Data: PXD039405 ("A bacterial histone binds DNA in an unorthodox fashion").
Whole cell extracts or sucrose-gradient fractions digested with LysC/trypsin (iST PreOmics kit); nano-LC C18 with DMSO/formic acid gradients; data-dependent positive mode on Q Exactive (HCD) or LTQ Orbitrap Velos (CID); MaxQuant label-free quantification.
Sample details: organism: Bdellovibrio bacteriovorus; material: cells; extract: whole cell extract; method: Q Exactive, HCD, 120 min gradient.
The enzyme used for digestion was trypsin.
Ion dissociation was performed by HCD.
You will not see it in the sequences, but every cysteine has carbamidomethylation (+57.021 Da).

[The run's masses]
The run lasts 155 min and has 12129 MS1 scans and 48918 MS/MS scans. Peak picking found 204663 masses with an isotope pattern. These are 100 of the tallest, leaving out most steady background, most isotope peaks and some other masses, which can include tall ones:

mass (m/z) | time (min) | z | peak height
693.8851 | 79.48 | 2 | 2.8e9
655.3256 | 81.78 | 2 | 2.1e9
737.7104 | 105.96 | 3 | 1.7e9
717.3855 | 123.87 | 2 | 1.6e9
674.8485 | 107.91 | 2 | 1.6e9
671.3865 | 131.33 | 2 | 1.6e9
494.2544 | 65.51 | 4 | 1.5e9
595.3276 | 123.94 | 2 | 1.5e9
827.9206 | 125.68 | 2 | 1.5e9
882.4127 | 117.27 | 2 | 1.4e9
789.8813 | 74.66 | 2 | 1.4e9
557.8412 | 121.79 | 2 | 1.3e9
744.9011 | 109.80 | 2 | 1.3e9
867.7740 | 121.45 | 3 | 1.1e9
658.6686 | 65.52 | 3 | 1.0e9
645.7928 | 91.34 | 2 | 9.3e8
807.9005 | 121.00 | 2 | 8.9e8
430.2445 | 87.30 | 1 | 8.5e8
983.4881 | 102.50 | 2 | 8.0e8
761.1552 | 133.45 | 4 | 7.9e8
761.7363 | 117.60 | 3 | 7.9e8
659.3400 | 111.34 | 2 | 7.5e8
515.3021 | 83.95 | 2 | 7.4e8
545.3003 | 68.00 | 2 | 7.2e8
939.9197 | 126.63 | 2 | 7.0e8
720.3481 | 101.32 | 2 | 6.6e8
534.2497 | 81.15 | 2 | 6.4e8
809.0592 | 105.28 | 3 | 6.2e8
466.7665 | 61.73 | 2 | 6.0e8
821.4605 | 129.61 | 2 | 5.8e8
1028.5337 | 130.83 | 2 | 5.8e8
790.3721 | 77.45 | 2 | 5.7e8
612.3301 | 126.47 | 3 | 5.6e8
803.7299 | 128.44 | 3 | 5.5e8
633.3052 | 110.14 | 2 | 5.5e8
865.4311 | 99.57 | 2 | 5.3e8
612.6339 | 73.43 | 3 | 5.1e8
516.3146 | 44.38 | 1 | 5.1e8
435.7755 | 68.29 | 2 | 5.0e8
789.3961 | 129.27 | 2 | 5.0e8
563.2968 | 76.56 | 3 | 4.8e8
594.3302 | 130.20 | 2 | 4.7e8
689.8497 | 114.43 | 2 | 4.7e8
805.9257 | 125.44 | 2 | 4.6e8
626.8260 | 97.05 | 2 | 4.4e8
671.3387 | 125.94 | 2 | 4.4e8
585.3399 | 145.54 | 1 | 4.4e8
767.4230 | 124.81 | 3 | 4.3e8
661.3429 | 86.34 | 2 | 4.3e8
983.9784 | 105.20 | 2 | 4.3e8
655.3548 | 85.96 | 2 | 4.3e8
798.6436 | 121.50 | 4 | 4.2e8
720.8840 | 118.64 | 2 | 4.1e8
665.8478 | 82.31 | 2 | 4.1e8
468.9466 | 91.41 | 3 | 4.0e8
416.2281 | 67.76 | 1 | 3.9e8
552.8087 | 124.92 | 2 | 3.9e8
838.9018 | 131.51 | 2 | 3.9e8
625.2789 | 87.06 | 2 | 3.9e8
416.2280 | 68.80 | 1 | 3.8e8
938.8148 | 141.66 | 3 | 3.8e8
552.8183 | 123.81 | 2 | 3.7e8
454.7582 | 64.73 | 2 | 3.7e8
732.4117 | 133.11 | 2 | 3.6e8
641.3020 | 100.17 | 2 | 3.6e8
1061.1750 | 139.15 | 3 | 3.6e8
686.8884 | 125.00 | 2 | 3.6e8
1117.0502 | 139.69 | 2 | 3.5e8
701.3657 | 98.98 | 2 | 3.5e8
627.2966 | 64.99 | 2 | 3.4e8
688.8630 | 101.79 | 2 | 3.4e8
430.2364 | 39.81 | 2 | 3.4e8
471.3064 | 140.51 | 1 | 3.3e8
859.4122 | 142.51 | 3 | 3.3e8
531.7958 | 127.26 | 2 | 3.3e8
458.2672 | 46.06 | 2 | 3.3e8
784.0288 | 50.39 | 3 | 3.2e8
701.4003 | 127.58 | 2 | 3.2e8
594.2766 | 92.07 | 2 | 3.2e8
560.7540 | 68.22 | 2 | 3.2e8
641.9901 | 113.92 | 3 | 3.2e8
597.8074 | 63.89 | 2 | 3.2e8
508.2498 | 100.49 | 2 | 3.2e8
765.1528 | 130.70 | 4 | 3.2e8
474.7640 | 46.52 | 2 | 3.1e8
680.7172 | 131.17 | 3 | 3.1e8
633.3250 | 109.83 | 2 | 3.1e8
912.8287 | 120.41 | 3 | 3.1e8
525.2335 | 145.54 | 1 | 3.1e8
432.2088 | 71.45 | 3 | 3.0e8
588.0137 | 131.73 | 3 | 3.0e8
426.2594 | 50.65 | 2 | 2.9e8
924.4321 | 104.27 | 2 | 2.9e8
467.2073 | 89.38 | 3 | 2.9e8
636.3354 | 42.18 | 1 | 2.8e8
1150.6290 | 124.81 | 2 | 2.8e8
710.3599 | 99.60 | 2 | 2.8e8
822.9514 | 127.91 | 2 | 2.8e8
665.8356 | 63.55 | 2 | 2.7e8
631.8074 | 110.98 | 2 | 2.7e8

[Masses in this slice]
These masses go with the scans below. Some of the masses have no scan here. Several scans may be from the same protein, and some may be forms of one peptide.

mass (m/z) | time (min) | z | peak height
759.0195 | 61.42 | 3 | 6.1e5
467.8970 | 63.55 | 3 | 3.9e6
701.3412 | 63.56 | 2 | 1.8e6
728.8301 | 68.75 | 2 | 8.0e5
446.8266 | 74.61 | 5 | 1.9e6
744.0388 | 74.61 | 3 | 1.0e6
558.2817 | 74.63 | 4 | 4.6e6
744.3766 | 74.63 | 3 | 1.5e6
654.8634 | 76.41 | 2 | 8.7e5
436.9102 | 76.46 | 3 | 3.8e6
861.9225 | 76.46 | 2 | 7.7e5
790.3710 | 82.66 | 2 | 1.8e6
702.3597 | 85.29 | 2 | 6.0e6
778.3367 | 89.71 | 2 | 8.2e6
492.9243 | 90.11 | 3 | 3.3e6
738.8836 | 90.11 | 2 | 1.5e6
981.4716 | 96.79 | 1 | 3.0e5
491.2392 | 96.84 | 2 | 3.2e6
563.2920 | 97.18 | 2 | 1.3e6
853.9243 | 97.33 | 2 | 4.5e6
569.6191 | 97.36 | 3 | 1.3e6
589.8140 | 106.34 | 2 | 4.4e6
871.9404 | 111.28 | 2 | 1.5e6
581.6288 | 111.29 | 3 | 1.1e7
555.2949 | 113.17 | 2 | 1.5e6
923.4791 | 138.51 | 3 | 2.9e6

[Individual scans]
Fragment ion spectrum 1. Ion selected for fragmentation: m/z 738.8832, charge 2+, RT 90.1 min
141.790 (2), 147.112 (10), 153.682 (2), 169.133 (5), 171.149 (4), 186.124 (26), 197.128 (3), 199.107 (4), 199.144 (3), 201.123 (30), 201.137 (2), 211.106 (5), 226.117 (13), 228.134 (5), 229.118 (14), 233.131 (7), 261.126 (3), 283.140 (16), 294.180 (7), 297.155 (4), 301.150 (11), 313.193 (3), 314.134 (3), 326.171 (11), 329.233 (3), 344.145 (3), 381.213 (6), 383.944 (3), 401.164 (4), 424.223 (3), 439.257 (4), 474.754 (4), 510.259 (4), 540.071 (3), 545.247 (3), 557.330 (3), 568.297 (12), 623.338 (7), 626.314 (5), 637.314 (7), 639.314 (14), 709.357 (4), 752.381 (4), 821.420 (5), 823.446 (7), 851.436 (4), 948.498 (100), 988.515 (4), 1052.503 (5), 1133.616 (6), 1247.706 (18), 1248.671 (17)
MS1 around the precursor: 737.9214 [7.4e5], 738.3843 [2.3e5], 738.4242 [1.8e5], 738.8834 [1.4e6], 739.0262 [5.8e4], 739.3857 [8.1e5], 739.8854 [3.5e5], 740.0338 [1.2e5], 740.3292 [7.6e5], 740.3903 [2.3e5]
Assignments: y1 at 147.112, y2 at 294.180, y3 at 381.213, y4 at 510.259, y5 at 623.338, y6 at 752.381, y7 at 851.436, y8 at 948.498, y8++ at 474.754, y10 at 1133.616, b2 at 229.118, b3 at 344.145, b4 at 401.164, b6 at 626.314, b2-H2O at 211.106, a2 at 201.123, int. PV-CO at 169.133, int. GK at 186.124, int. PV at 197.128, int. DGK at 301.150, int. PVE at 326.171, int. PVEL at 439.257, int. PVELE at 568.297
Best match: DLDGKPVELESFK, probability 99%

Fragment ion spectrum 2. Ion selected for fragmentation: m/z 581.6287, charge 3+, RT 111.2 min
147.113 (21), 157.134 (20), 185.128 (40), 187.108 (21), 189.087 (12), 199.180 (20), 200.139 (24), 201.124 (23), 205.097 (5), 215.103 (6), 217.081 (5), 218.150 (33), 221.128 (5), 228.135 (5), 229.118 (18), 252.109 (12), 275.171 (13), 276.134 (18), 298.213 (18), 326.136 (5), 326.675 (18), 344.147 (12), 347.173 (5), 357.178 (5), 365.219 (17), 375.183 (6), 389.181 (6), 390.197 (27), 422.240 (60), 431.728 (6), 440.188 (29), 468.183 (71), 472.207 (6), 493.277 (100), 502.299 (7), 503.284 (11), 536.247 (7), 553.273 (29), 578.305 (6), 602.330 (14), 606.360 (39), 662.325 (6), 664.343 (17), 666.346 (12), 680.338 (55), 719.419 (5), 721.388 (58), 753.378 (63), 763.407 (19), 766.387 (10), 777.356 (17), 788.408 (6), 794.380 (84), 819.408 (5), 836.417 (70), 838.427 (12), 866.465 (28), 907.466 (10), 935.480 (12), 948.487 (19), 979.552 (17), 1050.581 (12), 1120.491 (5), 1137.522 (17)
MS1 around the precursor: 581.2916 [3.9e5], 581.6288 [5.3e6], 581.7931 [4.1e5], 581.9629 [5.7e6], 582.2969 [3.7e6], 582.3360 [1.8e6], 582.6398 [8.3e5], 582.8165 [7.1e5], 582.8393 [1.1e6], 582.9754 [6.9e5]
Assignments: y1 at 147.113, y2 at 218.150, y3 at 365.219, y4 at 422.240, y5 at 493.277, y6 at 606.360, y7 at 721.388, y8 at 836.417, b2 at 217.081, b4 at 468.183, b6 at 680.338, b7 at 794.380, b8 at 907.466, b10 at 1137.522, y2-H2O at 200.139, y2-NH3 at 201.124, b6-H2O at 662.325, b7-NH3 at 777.356, b7-NH3++ at 389.181, b10-NH3 at 1120.491, a2 at 189.087, a4 at 440.188, a7 at 766.387, int. GF at 205.097, int. NI at 228.135, int. ID at 229.118, int. NH at 252.109, int. AGF at 276.134, int. IDD at 344.147, int. AGFA at 347.173, int. DLAG at 357.178
Best match: SENHIVNIDDLAGFAK, probability 99%
Probably co-isolated: IALISYIDGAK (2+), giving b2 at 185.128, y3 at 275.171, b3 at 298.213, y4 at 390.197, y5 at 503.284, y6 at 666.346, y7 at 753.378, y8 at 866.465, y9 at 979.552, y10 at 1050.581

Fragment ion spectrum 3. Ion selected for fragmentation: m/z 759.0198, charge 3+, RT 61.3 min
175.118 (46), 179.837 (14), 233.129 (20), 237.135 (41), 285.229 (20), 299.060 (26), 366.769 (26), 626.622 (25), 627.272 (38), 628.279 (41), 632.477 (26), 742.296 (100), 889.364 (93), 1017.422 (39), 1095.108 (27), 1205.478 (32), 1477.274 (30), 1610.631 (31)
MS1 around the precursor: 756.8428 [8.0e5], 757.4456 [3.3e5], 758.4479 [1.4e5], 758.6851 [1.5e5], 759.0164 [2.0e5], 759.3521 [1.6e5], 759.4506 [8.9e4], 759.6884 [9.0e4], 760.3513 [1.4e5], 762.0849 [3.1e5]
Assignments: -
Best match: unidentified

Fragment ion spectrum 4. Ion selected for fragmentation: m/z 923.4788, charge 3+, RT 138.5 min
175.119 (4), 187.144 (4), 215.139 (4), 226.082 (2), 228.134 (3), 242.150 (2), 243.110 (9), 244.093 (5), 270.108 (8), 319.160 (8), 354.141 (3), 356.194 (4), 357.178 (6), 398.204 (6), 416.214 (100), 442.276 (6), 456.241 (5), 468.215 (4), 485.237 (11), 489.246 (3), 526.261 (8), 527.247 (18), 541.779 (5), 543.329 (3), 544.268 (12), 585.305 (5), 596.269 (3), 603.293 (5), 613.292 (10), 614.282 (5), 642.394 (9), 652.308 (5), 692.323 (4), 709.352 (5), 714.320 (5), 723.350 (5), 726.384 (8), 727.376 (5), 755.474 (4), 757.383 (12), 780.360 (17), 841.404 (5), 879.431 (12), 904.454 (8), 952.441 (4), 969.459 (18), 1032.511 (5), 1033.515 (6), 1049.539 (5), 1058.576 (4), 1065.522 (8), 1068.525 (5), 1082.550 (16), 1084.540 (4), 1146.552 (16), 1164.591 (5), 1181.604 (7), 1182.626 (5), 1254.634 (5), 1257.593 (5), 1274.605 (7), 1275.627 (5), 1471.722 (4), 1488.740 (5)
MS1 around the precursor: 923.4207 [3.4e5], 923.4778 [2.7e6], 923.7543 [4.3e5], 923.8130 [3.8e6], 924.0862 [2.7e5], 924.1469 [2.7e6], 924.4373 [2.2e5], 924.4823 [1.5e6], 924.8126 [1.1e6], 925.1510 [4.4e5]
Assignments: y3 at 319.160, y4 at 416.214, y5 at 544.268, y7 at 757.383, y8 at 904.454, y9 at 1032.511, y10 at 1146.552, y11 at 1274.605, y13 at 1488.740, b2 at 228.134, b3 at 356.194, b4 at 485.237, b5 at 613.292, b6 at 726.384, b7 at 841.404, b8 at 969.459, b9 at 1082.550, b10 at 1181.604, y4-H2O at 398.204, y5-H2O at 526.261, y5-NH3 at 527.247, y11-NH3 at 1257.593, y13-NH3 at 1471.722, b4-NH3 at 468.215, b5-NH3 at 596.269, b6-NH3 at 709.352, b8-NH3 at 952.441, b9-NH3 at 1065.522, b10-NH3 at 1164.591, int. TL-CO at 187.144, int. TL at 215.139, int. QI at 242.150, int. NQ at 243.110, int. DQ at 244.093, int. PGD at 270.108, int. QID at 357.178, int. DQLV at 456.241, int. QFNV at 489.246, y9 iso1 at 1033.515
Best match: LNQEQIDQLVVTLQNQFNVQPGDK, probability 99%

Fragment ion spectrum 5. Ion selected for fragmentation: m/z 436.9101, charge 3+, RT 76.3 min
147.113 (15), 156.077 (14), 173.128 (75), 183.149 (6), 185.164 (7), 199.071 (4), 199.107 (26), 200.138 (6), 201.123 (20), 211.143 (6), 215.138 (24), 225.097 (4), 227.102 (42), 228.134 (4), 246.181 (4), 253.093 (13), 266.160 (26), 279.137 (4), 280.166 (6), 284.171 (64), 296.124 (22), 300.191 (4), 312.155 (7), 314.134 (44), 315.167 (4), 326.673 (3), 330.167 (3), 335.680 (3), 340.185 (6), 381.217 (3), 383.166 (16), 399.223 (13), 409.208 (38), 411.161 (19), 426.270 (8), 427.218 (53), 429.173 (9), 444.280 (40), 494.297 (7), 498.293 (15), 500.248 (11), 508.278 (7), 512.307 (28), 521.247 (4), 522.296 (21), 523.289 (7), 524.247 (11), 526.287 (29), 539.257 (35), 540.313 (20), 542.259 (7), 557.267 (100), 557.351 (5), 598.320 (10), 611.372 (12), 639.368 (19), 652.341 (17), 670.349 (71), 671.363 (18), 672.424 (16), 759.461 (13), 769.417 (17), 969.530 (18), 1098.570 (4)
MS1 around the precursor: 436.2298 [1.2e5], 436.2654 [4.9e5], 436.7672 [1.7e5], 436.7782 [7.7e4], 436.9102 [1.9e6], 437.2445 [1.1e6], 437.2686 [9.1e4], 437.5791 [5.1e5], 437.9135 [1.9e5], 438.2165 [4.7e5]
Assignments: y1 at 147.113, y2 at 284.171, y4 at 500.248, y5 at 557.267, y5++ at 279.137, y6 at 670.349, y6++ at 335.680, y7 at 769.417, y9 at 969.530, y10 at 1098.570, y11++ at 598.320, b2 at 211.143, b3 at 340.185, b4 at 427.218, b6 at 639.368, y2-H2O at 266.160, y5-H2O at 539.257, y6-H2O at 652.341, y6-H2O++ at 326.673, b4-H2O at 409.208, b5-H2O at 522.296, a2 at 183.149, a4 at 399.223, a6 at 611.372, int. SL-CO at 173.128, int. PE-CO at 199.107, int. SL at 201.123, int. DH-CO at 225.097, int. PE at 227.102, int. DH at 253.093, int. PES-H2O at 296.124, int. SLV at 300.191, int. ESL-H2O at 312.155, int. PES at 314.134, int. ESL at 330.167, int. GTDH at 411.161, int. PESLV at 526.287
Best match: LPESLVLGTDHK, probability 99%

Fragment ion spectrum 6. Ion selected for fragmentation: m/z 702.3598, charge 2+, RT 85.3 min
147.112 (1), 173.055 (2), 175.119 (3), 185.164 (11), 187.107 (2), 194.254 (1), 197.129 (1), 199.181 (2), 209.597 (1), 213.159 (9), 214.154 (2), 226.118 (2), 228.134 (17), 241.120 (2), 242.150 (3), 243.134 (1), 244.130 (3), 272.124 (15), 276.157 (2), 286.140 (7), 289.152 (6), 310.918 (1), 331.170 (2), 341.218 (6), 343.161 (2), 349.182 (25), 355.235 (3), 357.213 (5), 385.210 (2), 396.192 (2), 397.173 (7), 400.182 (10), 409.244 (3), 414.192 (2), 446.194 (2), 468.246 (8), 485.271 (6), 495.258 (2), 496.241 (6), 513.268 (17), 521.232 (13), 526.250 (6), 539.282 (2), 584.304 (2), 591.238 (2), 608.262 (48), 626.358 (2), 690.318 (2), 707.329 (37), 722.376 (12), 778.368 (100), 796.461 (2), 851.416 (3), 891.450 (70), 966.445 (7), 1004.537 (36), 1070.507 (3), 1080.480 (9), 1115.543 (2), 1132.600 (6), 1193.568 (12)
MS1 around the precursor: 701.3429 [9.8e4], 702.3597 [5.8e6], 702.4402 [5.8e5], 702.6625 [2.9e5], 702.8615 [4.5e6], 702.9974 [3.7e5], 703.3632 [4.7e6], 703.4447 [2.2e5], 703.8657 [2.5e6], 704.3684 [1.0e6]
Assignments: y1 at 175.119, y3 at 349.182, y5 at 521.232, y6 at 608.262, y7 at 707.329, y8 at 778.368, y9 at 891.450, y10 at 1004.537, y11 at 1132.600, b2 at 173.055, b3 at 272.124, b4 at 400.182, b5 at 513.268, b6 at 626.358, b8 at 796.461, y3-H2O at 331.170, y4-H2O at 446.194, y6-NH3 at 591.238, b5-H2O at 495.258, b5-NH3 at 496.241, a3 at 244.130, a5 at 485.271, int. VS at 187.107, int. QL-CO at 214.154, int. VQ at 228.134, int. QL at 242.150, int. VQL at 341.218, int. DVQ at 343.161, int. QLI at 355.235
Best match: GDVQLIAVSGDSSR, probability 99%

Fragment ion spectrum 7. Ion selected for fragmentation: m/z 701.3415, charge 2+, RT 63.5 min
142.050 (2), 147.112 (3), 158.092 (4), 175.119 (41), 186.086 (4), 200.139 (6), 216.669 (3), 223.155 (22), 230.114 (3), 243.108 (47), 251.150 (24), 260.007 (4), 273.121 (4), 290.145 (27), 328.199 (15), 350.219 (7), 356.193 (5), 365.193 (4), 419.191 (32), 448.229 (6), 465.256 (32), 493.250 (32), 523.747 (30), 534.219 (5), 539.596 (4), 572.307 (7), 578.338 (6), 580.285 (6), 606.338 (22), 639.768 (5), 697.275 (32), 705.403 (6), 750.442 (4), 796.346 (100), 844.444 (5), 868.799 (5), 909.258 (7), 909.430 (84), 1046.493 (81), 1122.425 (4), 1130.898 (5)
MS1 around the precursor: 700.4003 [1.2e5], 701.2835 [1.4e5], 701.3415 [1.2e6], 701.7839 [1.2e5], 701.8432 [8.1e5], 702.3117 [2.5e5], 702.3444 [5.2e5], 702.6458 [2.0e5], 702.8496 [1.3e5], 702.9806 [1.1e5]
Assignments: y1 at 175.119, y2 at 290.145, y3 at 419.191, y4 at 534.219, y5 at 697.275, y6 at 796.346, y7 at 909.430, y8 at 1046.493, y8++ at 523.747, y9++ at 580.285, b3 at 243.108, b4 at 356.193, b5 at 493.250, b6 at 606.338, b7 at 705.403, y1-NH3 at 158.092, y2-NH3 at 273.121, a4 at 328.199, a5 at 465.256, a6 at 578.338, int. AN at 186.086, int. IH-CO at 223.155, int. IH at 251.150, int. HIV at 350.219, int. NIH at 365.193
Best match: GANIHIVYDEDR, probability 99%

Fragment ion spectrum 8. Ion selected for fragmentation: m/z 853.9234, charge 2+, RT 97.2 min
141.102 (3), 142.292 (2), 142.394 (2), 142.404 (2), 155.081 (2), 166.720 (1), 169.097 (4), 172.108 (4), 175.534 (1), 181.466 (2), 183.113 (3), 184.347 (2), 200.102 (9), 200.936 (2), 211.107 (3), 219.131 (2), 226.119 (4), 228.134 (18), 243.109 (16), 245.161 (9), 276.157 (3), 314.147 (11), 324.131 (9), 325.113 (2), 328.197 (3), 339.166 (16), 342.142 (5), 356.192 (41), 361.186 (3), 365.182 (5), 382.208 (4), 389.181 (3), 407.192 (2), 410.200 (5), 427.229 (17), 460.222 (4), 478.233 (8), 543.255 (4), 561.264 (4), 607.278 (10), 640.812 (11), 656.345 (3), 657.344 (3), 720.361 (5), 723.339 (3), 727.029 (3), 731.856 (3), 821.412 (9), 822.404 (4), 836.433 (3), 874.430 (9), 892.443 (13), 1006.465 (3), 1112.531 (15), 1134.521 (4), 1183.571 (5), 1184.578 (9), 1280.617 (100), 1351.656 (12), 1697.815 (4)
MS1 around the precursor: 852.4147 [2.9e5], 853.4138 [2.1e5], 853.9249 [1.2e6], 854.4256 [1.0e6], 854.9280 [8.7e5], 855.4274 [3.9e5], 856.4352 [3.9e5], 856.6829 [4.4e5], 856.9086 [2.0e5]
Assignments: y2 at 276.157, y3 at 407.192, y4 at 478.233, y5 at 607.278, y6 at 720.361, y7 at 821.412, y8 at 892.443, y10 at 1112.531, y11 at 1183.571, y12 at 1280.617, y12++ at 640.812, y13 at 1351.656, b2 at 228.134, b3 at 356.192, b4 at 427.229, y3-H2O at 389.181, y4-H2O at 460.222, y8-H2O at 874.430, y14-NH3++ at 731.856, b2-NH3 at 211.107, b3-NH3 at 339.166, b4-NH3 at 410.200, a3 at 328.197, int. AP-CO at 141.102, int. AP at 169.097, int. QA-CO at 172.108, int. QA at 200.102, int. PAG at 226.119, int. NQ at 243.109, int. NQA at 314.147, int. PAGYAT at 561.264
Best match: LNQAPAGYATIEAMEK, probability 99%

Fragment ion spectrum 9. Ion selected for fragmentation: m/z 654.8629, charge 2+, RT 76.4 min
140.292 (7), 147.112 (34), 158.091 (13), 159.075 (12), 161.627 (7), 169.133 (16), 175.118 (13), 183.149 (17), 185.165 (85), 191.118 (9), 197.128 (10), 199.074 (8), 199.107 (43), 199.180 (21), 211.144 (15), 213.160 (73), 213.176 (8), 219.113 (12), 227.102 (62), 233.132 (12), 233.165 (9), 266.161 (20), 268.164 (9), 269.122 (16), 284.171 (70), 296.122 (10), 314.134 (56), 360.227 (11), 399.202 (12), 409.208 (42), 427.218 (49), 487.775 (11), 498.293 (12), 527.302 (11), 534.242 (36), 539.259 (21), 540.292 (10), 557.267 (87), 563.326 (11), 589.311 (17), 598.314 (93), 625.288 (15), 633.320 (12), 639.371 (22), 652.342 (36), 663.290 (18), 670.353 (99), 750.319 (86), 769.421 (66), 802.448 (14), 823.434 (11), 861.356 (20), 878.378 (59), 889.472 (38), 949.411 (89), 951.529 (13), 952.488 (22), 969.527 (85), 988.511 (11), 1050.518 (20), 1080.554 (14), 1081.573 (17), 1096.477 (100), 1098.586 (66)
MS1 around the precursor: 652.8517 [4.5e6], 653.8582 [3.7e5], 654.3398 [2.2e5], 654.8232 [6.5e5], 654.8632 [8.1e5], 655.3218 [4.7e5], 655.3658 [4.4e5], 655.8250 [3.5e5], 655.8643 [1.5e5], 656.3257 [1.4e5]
The same neutral mass as scan 5, in a different charge state and at about the same time. Shared peaks include scan 5's y1, y2, y5, y6, y7, y9, y10 and y11++.
Assignments: y1 at 147.112, y2 at 284.171, y3 at 399.202, y5 at 557.267, y6 at 670.353, y7 at 769.421, y9 at 969.527, y10 at 1098.586, y11++ at 598.314, b2 at 211.144, b4 at 427.218, b5 at 540.292, b6 at 639.371, y2-H2O at 266.161, y5-H2O at 539.259, y6-H2O at 652.342, y9-H2O at 951.529, y10-H2O at 1080.554, y10-NH3 at 1081.573, y11-H2O++ at 589.311, b4-H2O at 409.208, a2 at 183.149, int. GT at 159.075, int. PE-CO at 199.107, int. PE at 227.102, int. PES-H2O at 296.122, int. PES at 314.134
Best match: LPESLVLGTDHK, probability 99%
Probably co-isolated: VLFAQSEMNNR (2+), giving y1 at 175.118, b2 at 213.160, b3 at 360.227, y4 at 534.242, y5 at 663.290, y6 at 750.319, y7 at 878.378, y8 at 949.411, y9 at 1096.477

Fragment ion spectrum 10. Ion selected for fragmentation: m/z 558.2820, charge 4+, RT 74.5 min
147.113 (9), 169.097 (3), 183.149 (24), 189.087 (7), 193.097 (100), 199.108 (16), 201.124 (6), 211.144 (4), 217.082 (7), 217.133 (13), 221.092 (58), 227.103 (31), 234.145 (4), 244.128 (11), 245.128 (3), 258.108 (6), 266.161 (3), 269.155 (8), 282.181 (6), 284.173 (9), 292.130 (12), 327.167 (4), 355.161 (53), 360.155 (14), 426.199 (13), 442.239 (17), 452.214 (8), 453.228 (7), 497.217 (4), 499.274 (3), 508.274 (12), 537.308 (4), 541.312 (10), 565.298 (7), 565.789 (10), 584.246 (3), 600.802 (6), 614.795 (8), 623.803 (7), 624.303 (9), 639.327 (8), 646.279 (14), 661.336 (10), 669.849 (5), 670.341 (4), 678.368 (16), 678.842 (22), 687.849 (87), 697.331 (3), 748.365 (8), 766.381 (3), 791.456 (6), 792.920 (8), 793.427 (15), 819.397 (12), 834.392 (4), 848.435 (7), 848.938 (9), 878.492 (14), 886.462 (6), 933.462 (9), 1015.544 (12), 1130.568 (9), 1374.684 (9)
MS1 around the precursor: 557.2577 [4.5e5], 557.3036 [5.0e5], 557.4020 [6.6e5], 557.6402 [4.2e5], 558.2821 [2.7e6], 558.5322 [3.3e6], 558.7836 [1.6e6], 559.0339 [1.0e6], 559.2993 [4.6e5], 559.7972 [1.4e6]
Assignments: y1 at 147.113, y2 at 284.173, y4 at 442.239, y5 at 541.312, y6 at 678.368, y7 at 791.456, y8 at 878.492, y9 at 1015.544, y9++ at 508.274, y10 at 1130.568, y10++ at 565.789, y11++ at 639.327, y12 at 1374.684, y12++ at 687.849, y14++ at 792.920, b2 at 221.092, b3 at 292.130, b6 at 646.279, y2-H2O at 266.161, y6-NH3 at 661.336, y9-H2O++ at 499.274, y12-H2O++ at 678.842, y15-NH3++ at 848.435, a2 at 193.097, int. AP at 169.097, int. PI-CO at 183.149, int. PE-CO at 199.108, int. SL at 201.124, int. PI at 211.144, int. PF-CO at 217.133, int. PE at 227.103, int. PF at 245.128, int. EQ at 258.108, int. PEQ at 355.161, int. PFD at 360.155, int. APEQ at 426.199, int. PEQP at 452.214, int. PFDH at 497.217, int. PEQPI at 565.298, int. PFDHS at 584.246, int. PFDHSL at 697.331, y14++ iso1 at 793.427, y15-NH3++ iso1 at 848.938
Best match: GYAPEQPIPFDHSLHVGTHK, probability 99%

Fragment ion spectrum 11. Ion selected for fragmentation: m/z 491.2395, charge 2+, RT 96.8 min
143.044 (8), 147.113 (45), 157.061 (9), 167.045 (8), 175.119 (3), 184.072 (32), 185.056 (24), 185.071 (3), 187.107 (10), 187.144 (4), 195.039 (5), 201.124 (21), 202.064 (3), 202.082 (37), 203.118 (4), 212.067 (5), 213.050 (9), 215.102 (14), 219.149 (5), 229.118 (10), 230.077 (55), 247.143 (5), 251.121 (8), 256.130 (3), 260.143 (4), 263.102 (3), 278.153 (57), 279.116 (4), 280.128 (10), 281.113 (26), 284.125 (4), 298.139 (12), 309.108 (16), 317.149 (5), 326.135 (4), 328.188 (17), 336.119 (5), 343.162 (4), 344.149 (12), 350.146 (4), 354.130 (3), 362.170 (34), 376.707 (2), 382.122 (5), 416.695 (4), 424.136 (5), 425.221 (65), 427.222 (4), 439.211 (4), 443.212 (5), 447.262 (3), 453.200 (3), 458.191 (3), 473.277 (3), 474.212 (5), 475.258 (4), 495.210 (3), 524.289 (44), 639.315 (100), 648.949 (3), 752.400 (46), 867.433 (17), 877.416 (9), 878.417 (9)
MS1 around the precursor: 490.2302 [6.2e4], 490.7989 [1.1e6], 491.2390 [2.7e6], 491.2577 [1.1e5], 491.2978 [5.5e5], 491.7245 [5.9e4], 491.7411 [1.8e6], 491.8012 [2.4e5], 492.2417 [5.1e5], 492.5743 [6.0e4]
Assignments: y1 at 147.113, y2 at 278.153, y3 at 425.221, y4 at 524.289, y5 at 639.315, y6 at 752.400, y6++ at 376.707, y7 at 867.433, b2 at 230.077, b3 at 343.162, b4 at 458.191, y2-H2O at 260.143, b2-H2O at 212.067, b2-NH3 at 213.050, b3-NH3 at 326.135, a2 at 202.082, int. DV-CO at 187.107, int. DI-CO at 201.124, int. DV at 215.102, int. VF-CO at 219.149, int. DI at 229.118, int. VF at 247.143, int. FM-CO at 251.121, int. FM at 279.116, int. IDV at 328.188, int. DVF at 362.170, int. DIDV at 443.212, int. IDVF at 475.258
Best match: NDIDVFMK, probability 99%

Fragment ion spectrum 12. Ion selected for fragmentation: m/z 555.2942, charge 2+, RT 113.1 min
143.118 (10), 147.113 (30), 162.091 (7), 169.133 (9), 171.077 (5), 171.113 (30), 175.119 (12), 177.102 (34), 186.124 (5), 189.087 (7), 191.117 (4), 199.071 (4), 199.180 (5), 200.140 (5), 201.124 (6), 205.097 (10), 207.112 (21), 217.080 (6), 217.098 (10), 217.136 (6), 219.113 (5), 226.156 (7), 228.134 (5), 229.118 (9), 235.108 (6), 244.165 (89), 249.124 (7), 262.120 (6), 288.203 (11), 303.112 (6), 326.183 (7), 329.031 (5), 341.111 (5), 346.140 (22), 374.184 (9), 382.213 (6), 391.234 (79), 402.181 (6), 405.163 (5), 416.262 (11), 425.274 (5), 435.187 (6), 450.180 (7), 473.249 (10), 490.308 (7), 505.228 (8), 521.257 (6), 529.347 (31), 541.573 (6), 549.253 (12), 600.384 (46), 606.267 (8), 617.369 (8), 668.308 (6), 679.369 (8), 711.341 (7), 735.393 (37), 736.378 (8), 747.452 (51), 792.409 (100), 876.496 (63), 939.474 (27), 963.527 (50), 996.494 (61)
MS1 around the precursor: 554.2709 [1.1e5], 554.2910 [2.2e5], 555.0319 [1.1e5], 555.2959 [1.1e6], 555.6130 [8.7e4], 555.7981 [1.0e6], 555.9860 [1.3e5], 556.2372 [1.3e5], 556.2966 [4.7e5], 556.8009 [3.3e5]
Assignments: y1 at 147.113, y2 at 244.165, y3 at 391.234, y8 at 792.409, y9 at 939.474, y10 at 996.494, b2 at 171.113, y2-H2O at 226.156, a2 at 143.118, int. GF-CO at 177.102, int. GF at 205.097, int. GFG at 262.120, int. GGGM at 303.112
Best match: LGFGGGMVFPK, probability 99%

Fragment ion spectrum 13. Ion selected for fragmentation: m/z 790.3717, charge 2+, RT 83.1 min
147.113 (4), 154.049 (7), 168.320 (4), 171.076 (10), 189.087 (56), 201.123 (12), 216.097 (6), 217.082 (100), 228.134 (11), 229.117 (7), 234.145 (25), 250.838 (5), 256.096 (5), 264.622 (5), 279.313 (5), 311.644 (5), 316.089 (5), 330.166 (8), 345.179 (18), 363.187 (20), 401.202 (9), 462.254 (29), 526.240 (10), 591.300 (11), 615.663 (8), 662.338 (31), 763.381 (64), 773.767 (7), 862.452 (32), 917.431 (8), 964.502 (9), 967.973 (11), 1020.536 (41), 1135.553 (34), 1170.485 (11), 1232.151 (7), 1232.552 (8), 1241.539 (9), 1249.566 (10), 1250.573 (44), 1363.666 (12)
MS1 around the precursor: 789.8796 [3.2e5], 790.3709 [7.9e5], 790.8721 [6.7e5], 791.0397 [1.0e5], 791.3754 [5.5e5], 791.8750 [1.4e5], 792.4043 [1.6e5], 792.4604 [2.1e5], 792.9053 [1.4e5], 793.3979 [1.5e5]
Assignments: -
Best match: not identified

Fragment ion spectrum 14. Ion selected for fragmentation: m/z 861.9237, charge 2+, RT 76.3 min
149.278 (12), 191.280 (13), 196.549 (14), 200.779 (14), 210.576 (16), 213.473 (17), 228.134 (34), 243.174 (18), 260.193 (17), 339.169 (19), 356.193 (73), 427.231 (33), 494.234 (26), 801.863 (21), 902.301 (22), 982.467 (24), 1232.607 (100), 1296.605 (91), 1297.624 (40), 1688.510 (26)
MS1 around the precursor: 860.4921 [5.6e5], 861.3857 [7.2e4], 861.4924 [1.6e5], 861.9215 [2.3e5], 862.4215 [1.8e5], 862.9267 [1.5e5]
Relative to scan 8, the neutral mass is about 16.00 Da heavier. The peaks in common include scan 8's b2, b3 and b4. Moved by the same mass: scan 8's y4 to 494.234, y12 to 1296.605.
Assignments: y4 at 494.234, y12 at 1296.605, b2 at 228.134, b3 at 356.193, b4 at 427.231, b3-NH3 at 339.169
Best match: LNQAPAGYATIEAM[+15.9949]EK, probability 90%

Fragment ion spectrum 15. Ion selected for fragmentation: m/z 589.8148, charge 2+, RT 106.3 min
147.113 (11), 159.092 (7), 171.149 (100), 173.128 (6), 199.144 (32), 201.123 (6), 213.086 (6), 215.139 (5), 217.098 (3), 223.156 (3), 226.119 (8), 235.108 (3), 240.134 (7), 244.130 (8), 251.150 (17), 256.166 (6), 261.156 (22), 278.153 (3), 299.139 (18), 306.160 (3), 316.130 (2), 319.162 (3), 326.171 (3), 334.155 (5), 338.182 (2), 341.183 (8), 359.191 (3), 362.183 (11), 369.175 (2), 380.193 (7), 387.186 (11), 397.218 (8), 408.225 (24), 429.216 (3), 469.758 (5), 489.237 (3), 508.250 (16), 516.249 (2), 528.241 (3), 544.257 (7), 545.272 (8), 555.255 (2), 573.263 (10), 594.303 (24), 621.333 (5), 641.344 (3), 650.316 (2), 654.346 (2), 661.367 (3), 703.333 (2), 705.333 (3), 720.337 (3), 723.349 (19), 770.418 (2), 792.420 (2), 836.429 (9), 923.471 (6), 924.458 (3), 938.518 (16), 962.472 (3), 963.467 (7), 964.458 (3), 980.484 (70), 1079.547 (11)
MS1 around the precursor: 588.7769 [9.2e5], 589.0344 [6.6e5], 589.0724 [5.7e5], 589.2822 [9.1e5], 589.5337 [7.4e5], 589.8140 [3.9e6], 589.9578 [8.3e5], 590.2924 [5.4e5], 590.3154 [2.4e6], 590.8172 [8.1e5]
Assignments: y1 at 147.113, y2 at 261.156, y3 at 408.225, y4 at 594.303, y5 at 723.349, y6 at 836.429, y7 at 923.471, y8 at 980.484, y9 at 1079.547, b2 at 199.144, b3 at 256.166, y2-NH3 at 244.130, y5-H2O at 705.333, y8-H2O at 962.472, y8-NH3 at 963.467, a2 at 171.149, int. SI-CO at 173.128, int. SI at 201.123, int. WF-CO at 306.160, int. EW at 316.130, int. WF at 334.155, int. GSIE at 387.186, int. IEW at 429.216, int. SIEW at 516.249, W immonium at 159.092
Best match: VVGSIEWFNK, probability 99%

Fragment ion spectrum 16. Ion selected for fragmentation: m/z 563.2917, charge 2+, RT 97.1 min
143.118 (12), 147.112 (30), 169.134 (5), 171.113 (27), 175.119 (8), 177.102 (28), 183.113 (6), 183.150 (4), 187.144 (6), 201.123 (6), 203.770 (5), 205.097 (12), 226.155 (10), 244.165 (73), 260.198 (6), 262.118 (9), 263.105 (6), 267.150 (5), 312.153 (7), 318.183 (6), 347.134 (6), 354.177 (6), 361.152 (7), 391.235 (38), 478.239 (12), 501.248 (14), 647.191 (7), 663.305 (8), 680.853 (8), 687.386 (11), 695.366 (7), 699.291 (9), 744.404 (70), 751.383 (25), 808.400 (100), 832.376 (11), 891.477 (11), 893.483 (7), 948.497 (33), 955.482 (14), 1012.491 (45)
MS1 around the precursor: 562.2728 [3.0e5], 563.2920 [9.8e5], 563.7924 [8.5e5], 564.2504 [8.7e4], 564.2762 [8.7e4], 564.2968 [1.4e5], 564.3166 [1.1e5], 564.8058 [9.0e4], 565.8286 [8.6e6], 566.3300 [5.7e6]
Relative to scan 12, this peptide measures about 15.99 Da heavier. The peaks in common include scan 12's b2, y1, y2 and y3. Shifted by that mass: scan 12's y8 to 808.400, y9 to 955.482, y10 to 1012.491.
Assignments: y1 at 147.112, y2 at 244.165, y3 at 391.235, y7 at 751.383, y8 at 808.400, y9 at 955.482, y9++ at 478.239, y10 at 1012.491, b2 at 171.113, b3 at 318.183, y2-H2O at 226.155, y7-CH4SO at 687.386, y8-CH4SO at 744.404, y9-CH4SO at 891.477, y10-CH4SO at 948.497, a2 at 143.118, int. GF-CO at 177.102, int. GF at 205.097, int. GFG at 262.118, int. GGM[+15.9949]V at 361.152
Best match: LGFGGGM[+15.9949]VFPK, probability 99%

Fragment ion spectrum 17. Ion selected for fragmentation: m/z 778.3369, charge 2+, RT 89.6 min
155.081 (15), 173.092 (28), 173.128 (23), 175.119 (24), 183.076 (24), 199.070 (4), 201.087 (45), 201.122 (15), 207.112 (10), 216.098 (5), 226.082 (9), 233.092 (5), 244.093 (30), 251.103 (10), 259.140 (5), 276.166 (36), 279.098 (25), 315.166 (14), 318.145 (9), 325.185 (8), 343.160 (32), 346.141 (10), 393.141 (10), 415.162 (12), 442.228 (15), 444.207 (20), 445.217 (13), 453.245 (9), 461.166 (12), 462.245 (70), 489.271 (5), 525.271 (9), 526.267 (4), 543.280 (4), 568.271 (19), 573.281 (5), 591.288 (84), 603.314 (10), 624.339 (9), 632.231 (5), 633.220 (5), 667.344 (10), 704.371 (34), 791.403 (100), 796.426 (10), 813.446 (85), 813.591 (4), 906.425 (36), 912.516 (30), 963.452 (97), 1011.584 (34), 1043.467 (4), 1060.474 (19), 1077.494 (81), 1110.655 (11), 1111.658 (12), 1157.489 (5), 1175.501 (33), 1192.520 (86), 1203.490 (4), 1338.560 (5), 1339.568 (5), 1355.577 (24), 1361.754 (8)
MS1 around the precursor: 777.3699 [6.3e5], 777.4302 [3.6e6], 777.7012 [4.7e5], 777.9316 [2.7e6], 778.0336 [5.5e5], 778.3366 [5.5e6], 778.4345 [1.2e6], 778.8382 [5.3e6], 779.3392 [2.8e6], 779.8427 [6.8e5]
Assignments: y1 at 175.119, y2 at 276.166, y3 at 462.245, y4 at 591.288, y5 at 704.371, y6 at 791.403, y7 at 906.425, y8 at 963.452, y9 at 1077.494, y10 at 1192.520, y11 at 1355.577, b2 at 201.087, y2-NH3 at 259.140, y3-NH3 at 445.217, y4-H2O at 573.281, y9-NH3 at 1060.474, y10-NH3 at 1175.501, y11-NH3 at 1338.560, b2-H2O at 183.076, b3-H2O at 346.141, b4-H2O at 461.166, b6-H2O at 632.231, b6-NH3 at 633.220, a2 at 173.092, int. YD-CO at 251.103, int. YD at 279.098, int. YDN at 393.141, y11-NH3 iso1 at 1339.568
Best match: EAYDNGDSIEWTR, probability 99%
Probably co-isolated: TVNEVVVPINQDVK (2+), giving b2 at 201.122, b3 at 315.166, b4 at 444.207, b5 at 543.280, y7 at 813.446, y8 at 912.516, y9 at 1011.584, y10 at 1110.655

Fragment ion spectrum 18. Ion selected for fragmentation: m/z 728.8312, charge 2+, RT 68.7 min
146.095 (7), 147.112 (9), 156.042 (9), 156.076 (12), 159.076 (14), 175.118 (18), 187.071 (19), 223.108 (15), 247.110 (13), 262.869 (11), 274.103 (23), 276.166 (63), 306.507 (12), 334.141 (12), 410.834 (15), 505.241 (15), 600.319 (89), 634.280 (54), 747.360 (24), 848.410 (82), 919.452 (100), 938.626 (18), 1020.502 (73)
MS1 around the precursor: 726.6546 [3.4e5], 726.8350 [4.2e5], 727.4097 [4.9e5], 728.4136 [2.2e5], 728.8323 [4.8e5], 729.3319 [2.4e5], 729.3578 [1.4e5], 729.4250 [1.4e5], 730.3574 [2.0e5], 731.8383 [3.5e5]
Assignments: y1 at 175.118, y2 at 276.166, y4 at 505.241, y5 at 634.280, y6 at 747.360, y7 at 848.410, y8 at 919.452, y9 at 1020.502, b2 at 187.071, b3 at 274.103, a2 at 159.076
Best match: GESYTATIENDTR, probability 99%

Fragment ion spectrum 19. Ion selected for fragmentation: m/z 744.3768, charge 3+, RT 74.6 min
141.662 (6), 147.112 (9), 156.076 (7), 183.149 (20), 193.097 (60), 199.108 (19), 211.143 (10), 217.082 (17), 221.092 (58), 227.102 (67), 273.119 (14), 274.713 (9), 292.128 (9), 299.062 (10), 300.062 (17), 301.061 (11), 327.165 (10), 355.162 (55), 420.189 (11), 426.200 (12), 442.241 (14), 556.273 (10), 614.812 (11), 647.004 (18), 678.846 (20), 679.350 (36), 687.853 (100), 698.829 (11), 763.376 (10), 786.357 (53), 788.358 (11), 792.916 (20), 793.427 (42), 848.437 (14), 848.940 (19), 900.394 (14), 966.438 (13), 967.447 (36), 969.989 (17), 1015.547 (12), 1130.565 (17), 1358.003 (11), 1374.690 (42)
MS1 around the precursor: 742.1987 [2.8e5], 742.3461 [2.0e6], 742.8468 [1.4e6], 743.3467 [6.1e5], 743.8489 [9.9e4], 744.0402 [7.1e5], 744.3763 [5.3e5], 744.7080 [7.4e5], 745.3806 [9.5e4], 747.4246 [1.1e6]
Assignments: y1 at 147.112, y4 at 442.241, y9 at 1015.547, y10 at 1130.565, y12 at 1374.690, y12++ at 687.853, y14++ at 792.916, y17++ at 969.989, b2 at 221.092, b3 at 292.128, y12-H2O++ at 678.846, y15-NH3++ at 848.437, a2 at 193.097, int. PEQ at 355.162, int. APEQ at 426.200, y12-H2O++ iso1 at 679.350, y15-NH3++ iso1 at 848.940
Best match: GYAPEQPIPFDHSLHVGTHK at M+1, probability 90%

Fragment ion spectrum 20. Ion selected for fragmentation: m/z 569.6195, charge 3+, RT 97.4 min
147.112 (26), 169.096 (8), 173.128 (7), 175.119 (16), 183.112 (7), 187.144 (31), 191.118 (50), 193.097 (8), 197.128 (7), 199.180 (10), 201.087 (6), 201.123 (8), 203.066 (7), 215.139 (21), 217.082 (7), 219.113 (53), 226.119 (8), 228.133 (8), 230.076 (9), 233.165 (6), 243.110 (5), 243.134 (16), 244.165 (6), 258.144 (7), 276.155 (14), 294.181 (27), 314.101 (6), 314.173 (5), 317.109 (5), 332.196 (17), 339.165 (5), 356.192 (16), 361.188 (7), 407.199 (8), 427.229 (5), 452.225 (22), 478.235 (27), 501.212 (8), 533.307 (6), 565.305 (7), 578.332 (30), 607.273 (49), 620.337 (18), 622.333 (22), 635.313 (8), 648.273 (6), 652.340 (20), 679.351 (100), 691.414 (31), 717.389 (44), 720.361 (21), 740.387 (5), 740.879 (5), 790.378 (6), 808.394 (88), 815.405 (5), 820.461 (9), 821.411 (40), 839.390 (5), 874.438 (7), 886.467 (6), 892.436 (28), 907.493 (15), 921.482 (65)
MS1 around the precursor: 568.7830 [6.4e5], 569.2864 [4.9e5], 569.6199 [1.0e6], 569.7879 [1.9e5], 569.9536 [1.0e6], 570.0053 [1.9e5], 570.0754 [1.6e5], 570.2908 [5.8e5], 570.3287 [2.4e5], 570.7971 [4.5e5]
The same neutral mass as scan 8, in a different charge state and at about the same time. The peaks in common include that scan's b4, y2, y3, y4, y5, y6, y7 and y8.
Assignments: y1 at 147.112, y2 at 276.155, y3 at 407.199, y4 at 478.235, y5 at 607.273, y6 at 720.361, y7 at 821.411, y8 at 892.436, b2 at 228.133, b3 at 356.192, b4 at 427.229, b7 at 652.340, b8 at 815.405, y2-H2O at 258.144, y8-H2O at 874.438, b3-NH3 at 339.165, b7-NH3 at 635.313, int. PAG at 226.119, int. IEA at 314.173
Best match: LNQAPAGYATIEAMEK, probability 99%
Probably co-isolated: HTDFFLTEPSSSALR (3+), giving y1 at 175.119, b4 at 501.212, y5 at 533.307, y6 at 620.337, b5 at 648.273, y7 at 717.389

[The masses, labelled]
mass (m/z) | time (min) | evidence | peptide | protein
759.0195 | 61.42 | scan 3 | not assigned | -
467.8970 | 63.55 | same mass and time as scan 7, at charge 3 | GANIHIVYDEDR | resA
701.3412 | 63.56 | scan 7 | GANIHIVYDEDR | resA
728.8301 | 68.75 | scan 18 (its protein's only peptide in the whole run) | GESYTATIENDTR | Lipid A deacylase LpxR family protein (Q6MLP1) (rests on one peptide)
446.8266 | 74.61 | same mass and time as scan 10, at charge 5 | GYAPEQPIPFDHSLHVGTHK | Cytochrome c3 (Q6MMM0)
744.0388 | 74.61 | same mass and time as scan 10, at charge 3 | GYAPEQPIPFDHSLHVGTHK | Cytochrome c3 (Q6MMM0)
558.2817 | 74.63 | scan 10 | GYAPEQPIPFDHSLHVGTHK | Cytochrome c3 (Q6MMM0)
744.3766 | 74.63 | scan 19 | GYAPEQPIPFDHSLHVGTHK at M+1 | Cytochrome c3 (Q6MMM0)
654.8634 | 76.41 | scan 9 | LPESLVLGTDHK | resA
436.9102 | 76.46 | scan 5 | LPESLVLGTDHK | resA
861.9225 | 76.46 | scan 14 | LNQAPAGYATIEAM[+15.9949]EK | resA
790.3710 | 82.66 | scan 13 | not assigned | -
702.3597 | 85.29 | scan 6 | GDVQLIAVSGDSSR | resA
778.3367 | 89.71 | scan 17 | EAYDNGDSIEWTR | Cytochrome c3 (Q6MMM0)
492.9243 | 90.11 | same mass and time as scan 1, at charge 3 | DLDGKPVELESFK | resA
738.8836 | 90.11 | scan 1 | DLDGKPVELESFK | resA
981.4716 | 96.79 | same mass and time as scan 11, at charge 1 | NDIDVFMK | resA
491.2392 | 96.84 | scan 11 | NDIDVFMK | resA
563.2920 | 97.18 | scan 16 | LGFGGGM[+15.9949]VFPK | Uncharacterized protein (Q6MNX2)
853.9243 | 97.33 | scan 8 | LNQAPAGYATIEAMEK | resA
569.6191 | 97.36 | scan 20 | LNQAPAGYATIEAMEK | resA
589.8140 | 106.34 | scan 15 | VVGSIEWFNK | resA
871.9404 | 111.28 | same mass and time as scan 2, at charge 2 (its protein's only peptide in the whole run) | SENHIVNIDDLAGFAK | nuoN (rests on one peptide)
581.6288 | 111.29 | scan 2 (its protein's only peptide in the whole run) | SENHIVNIDDLAGFAK | nuoN (rests on one peptide)
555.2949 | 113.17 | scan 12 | LGFGGGMVFPK | Uncharacterized protein (Q6MNX2)
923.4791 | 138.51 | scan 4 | LNQEQIDQLVVTLQNQFNVQPGDK | Uncharacterized protein (Q6MNX2)

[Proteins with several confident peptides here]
- Scans 1, 5, 6, 7, 8, 9, 11, 14, 15 and 20: 7 peptides of Thiol:disulfide interchange protein tlpA (resA, Q6MJ38). These scans cover residues 37-52, 62-74, 106-127, 134-145, 156-167 and 172-181 of its 197 residues.
- Scans 4, 12 and 16: 2 peptides of Uncharacterized protein (Bd1106, Q6MNX2). These scans cover residues 48-71 and 186-196 of its 205 residues.
- Scans 10, 17 and 19: 2 peptides of Cytochrome c3 (Bd1607, Q6MMM0). These scans cover residues 41-60 and 103-115 of its 181 residues.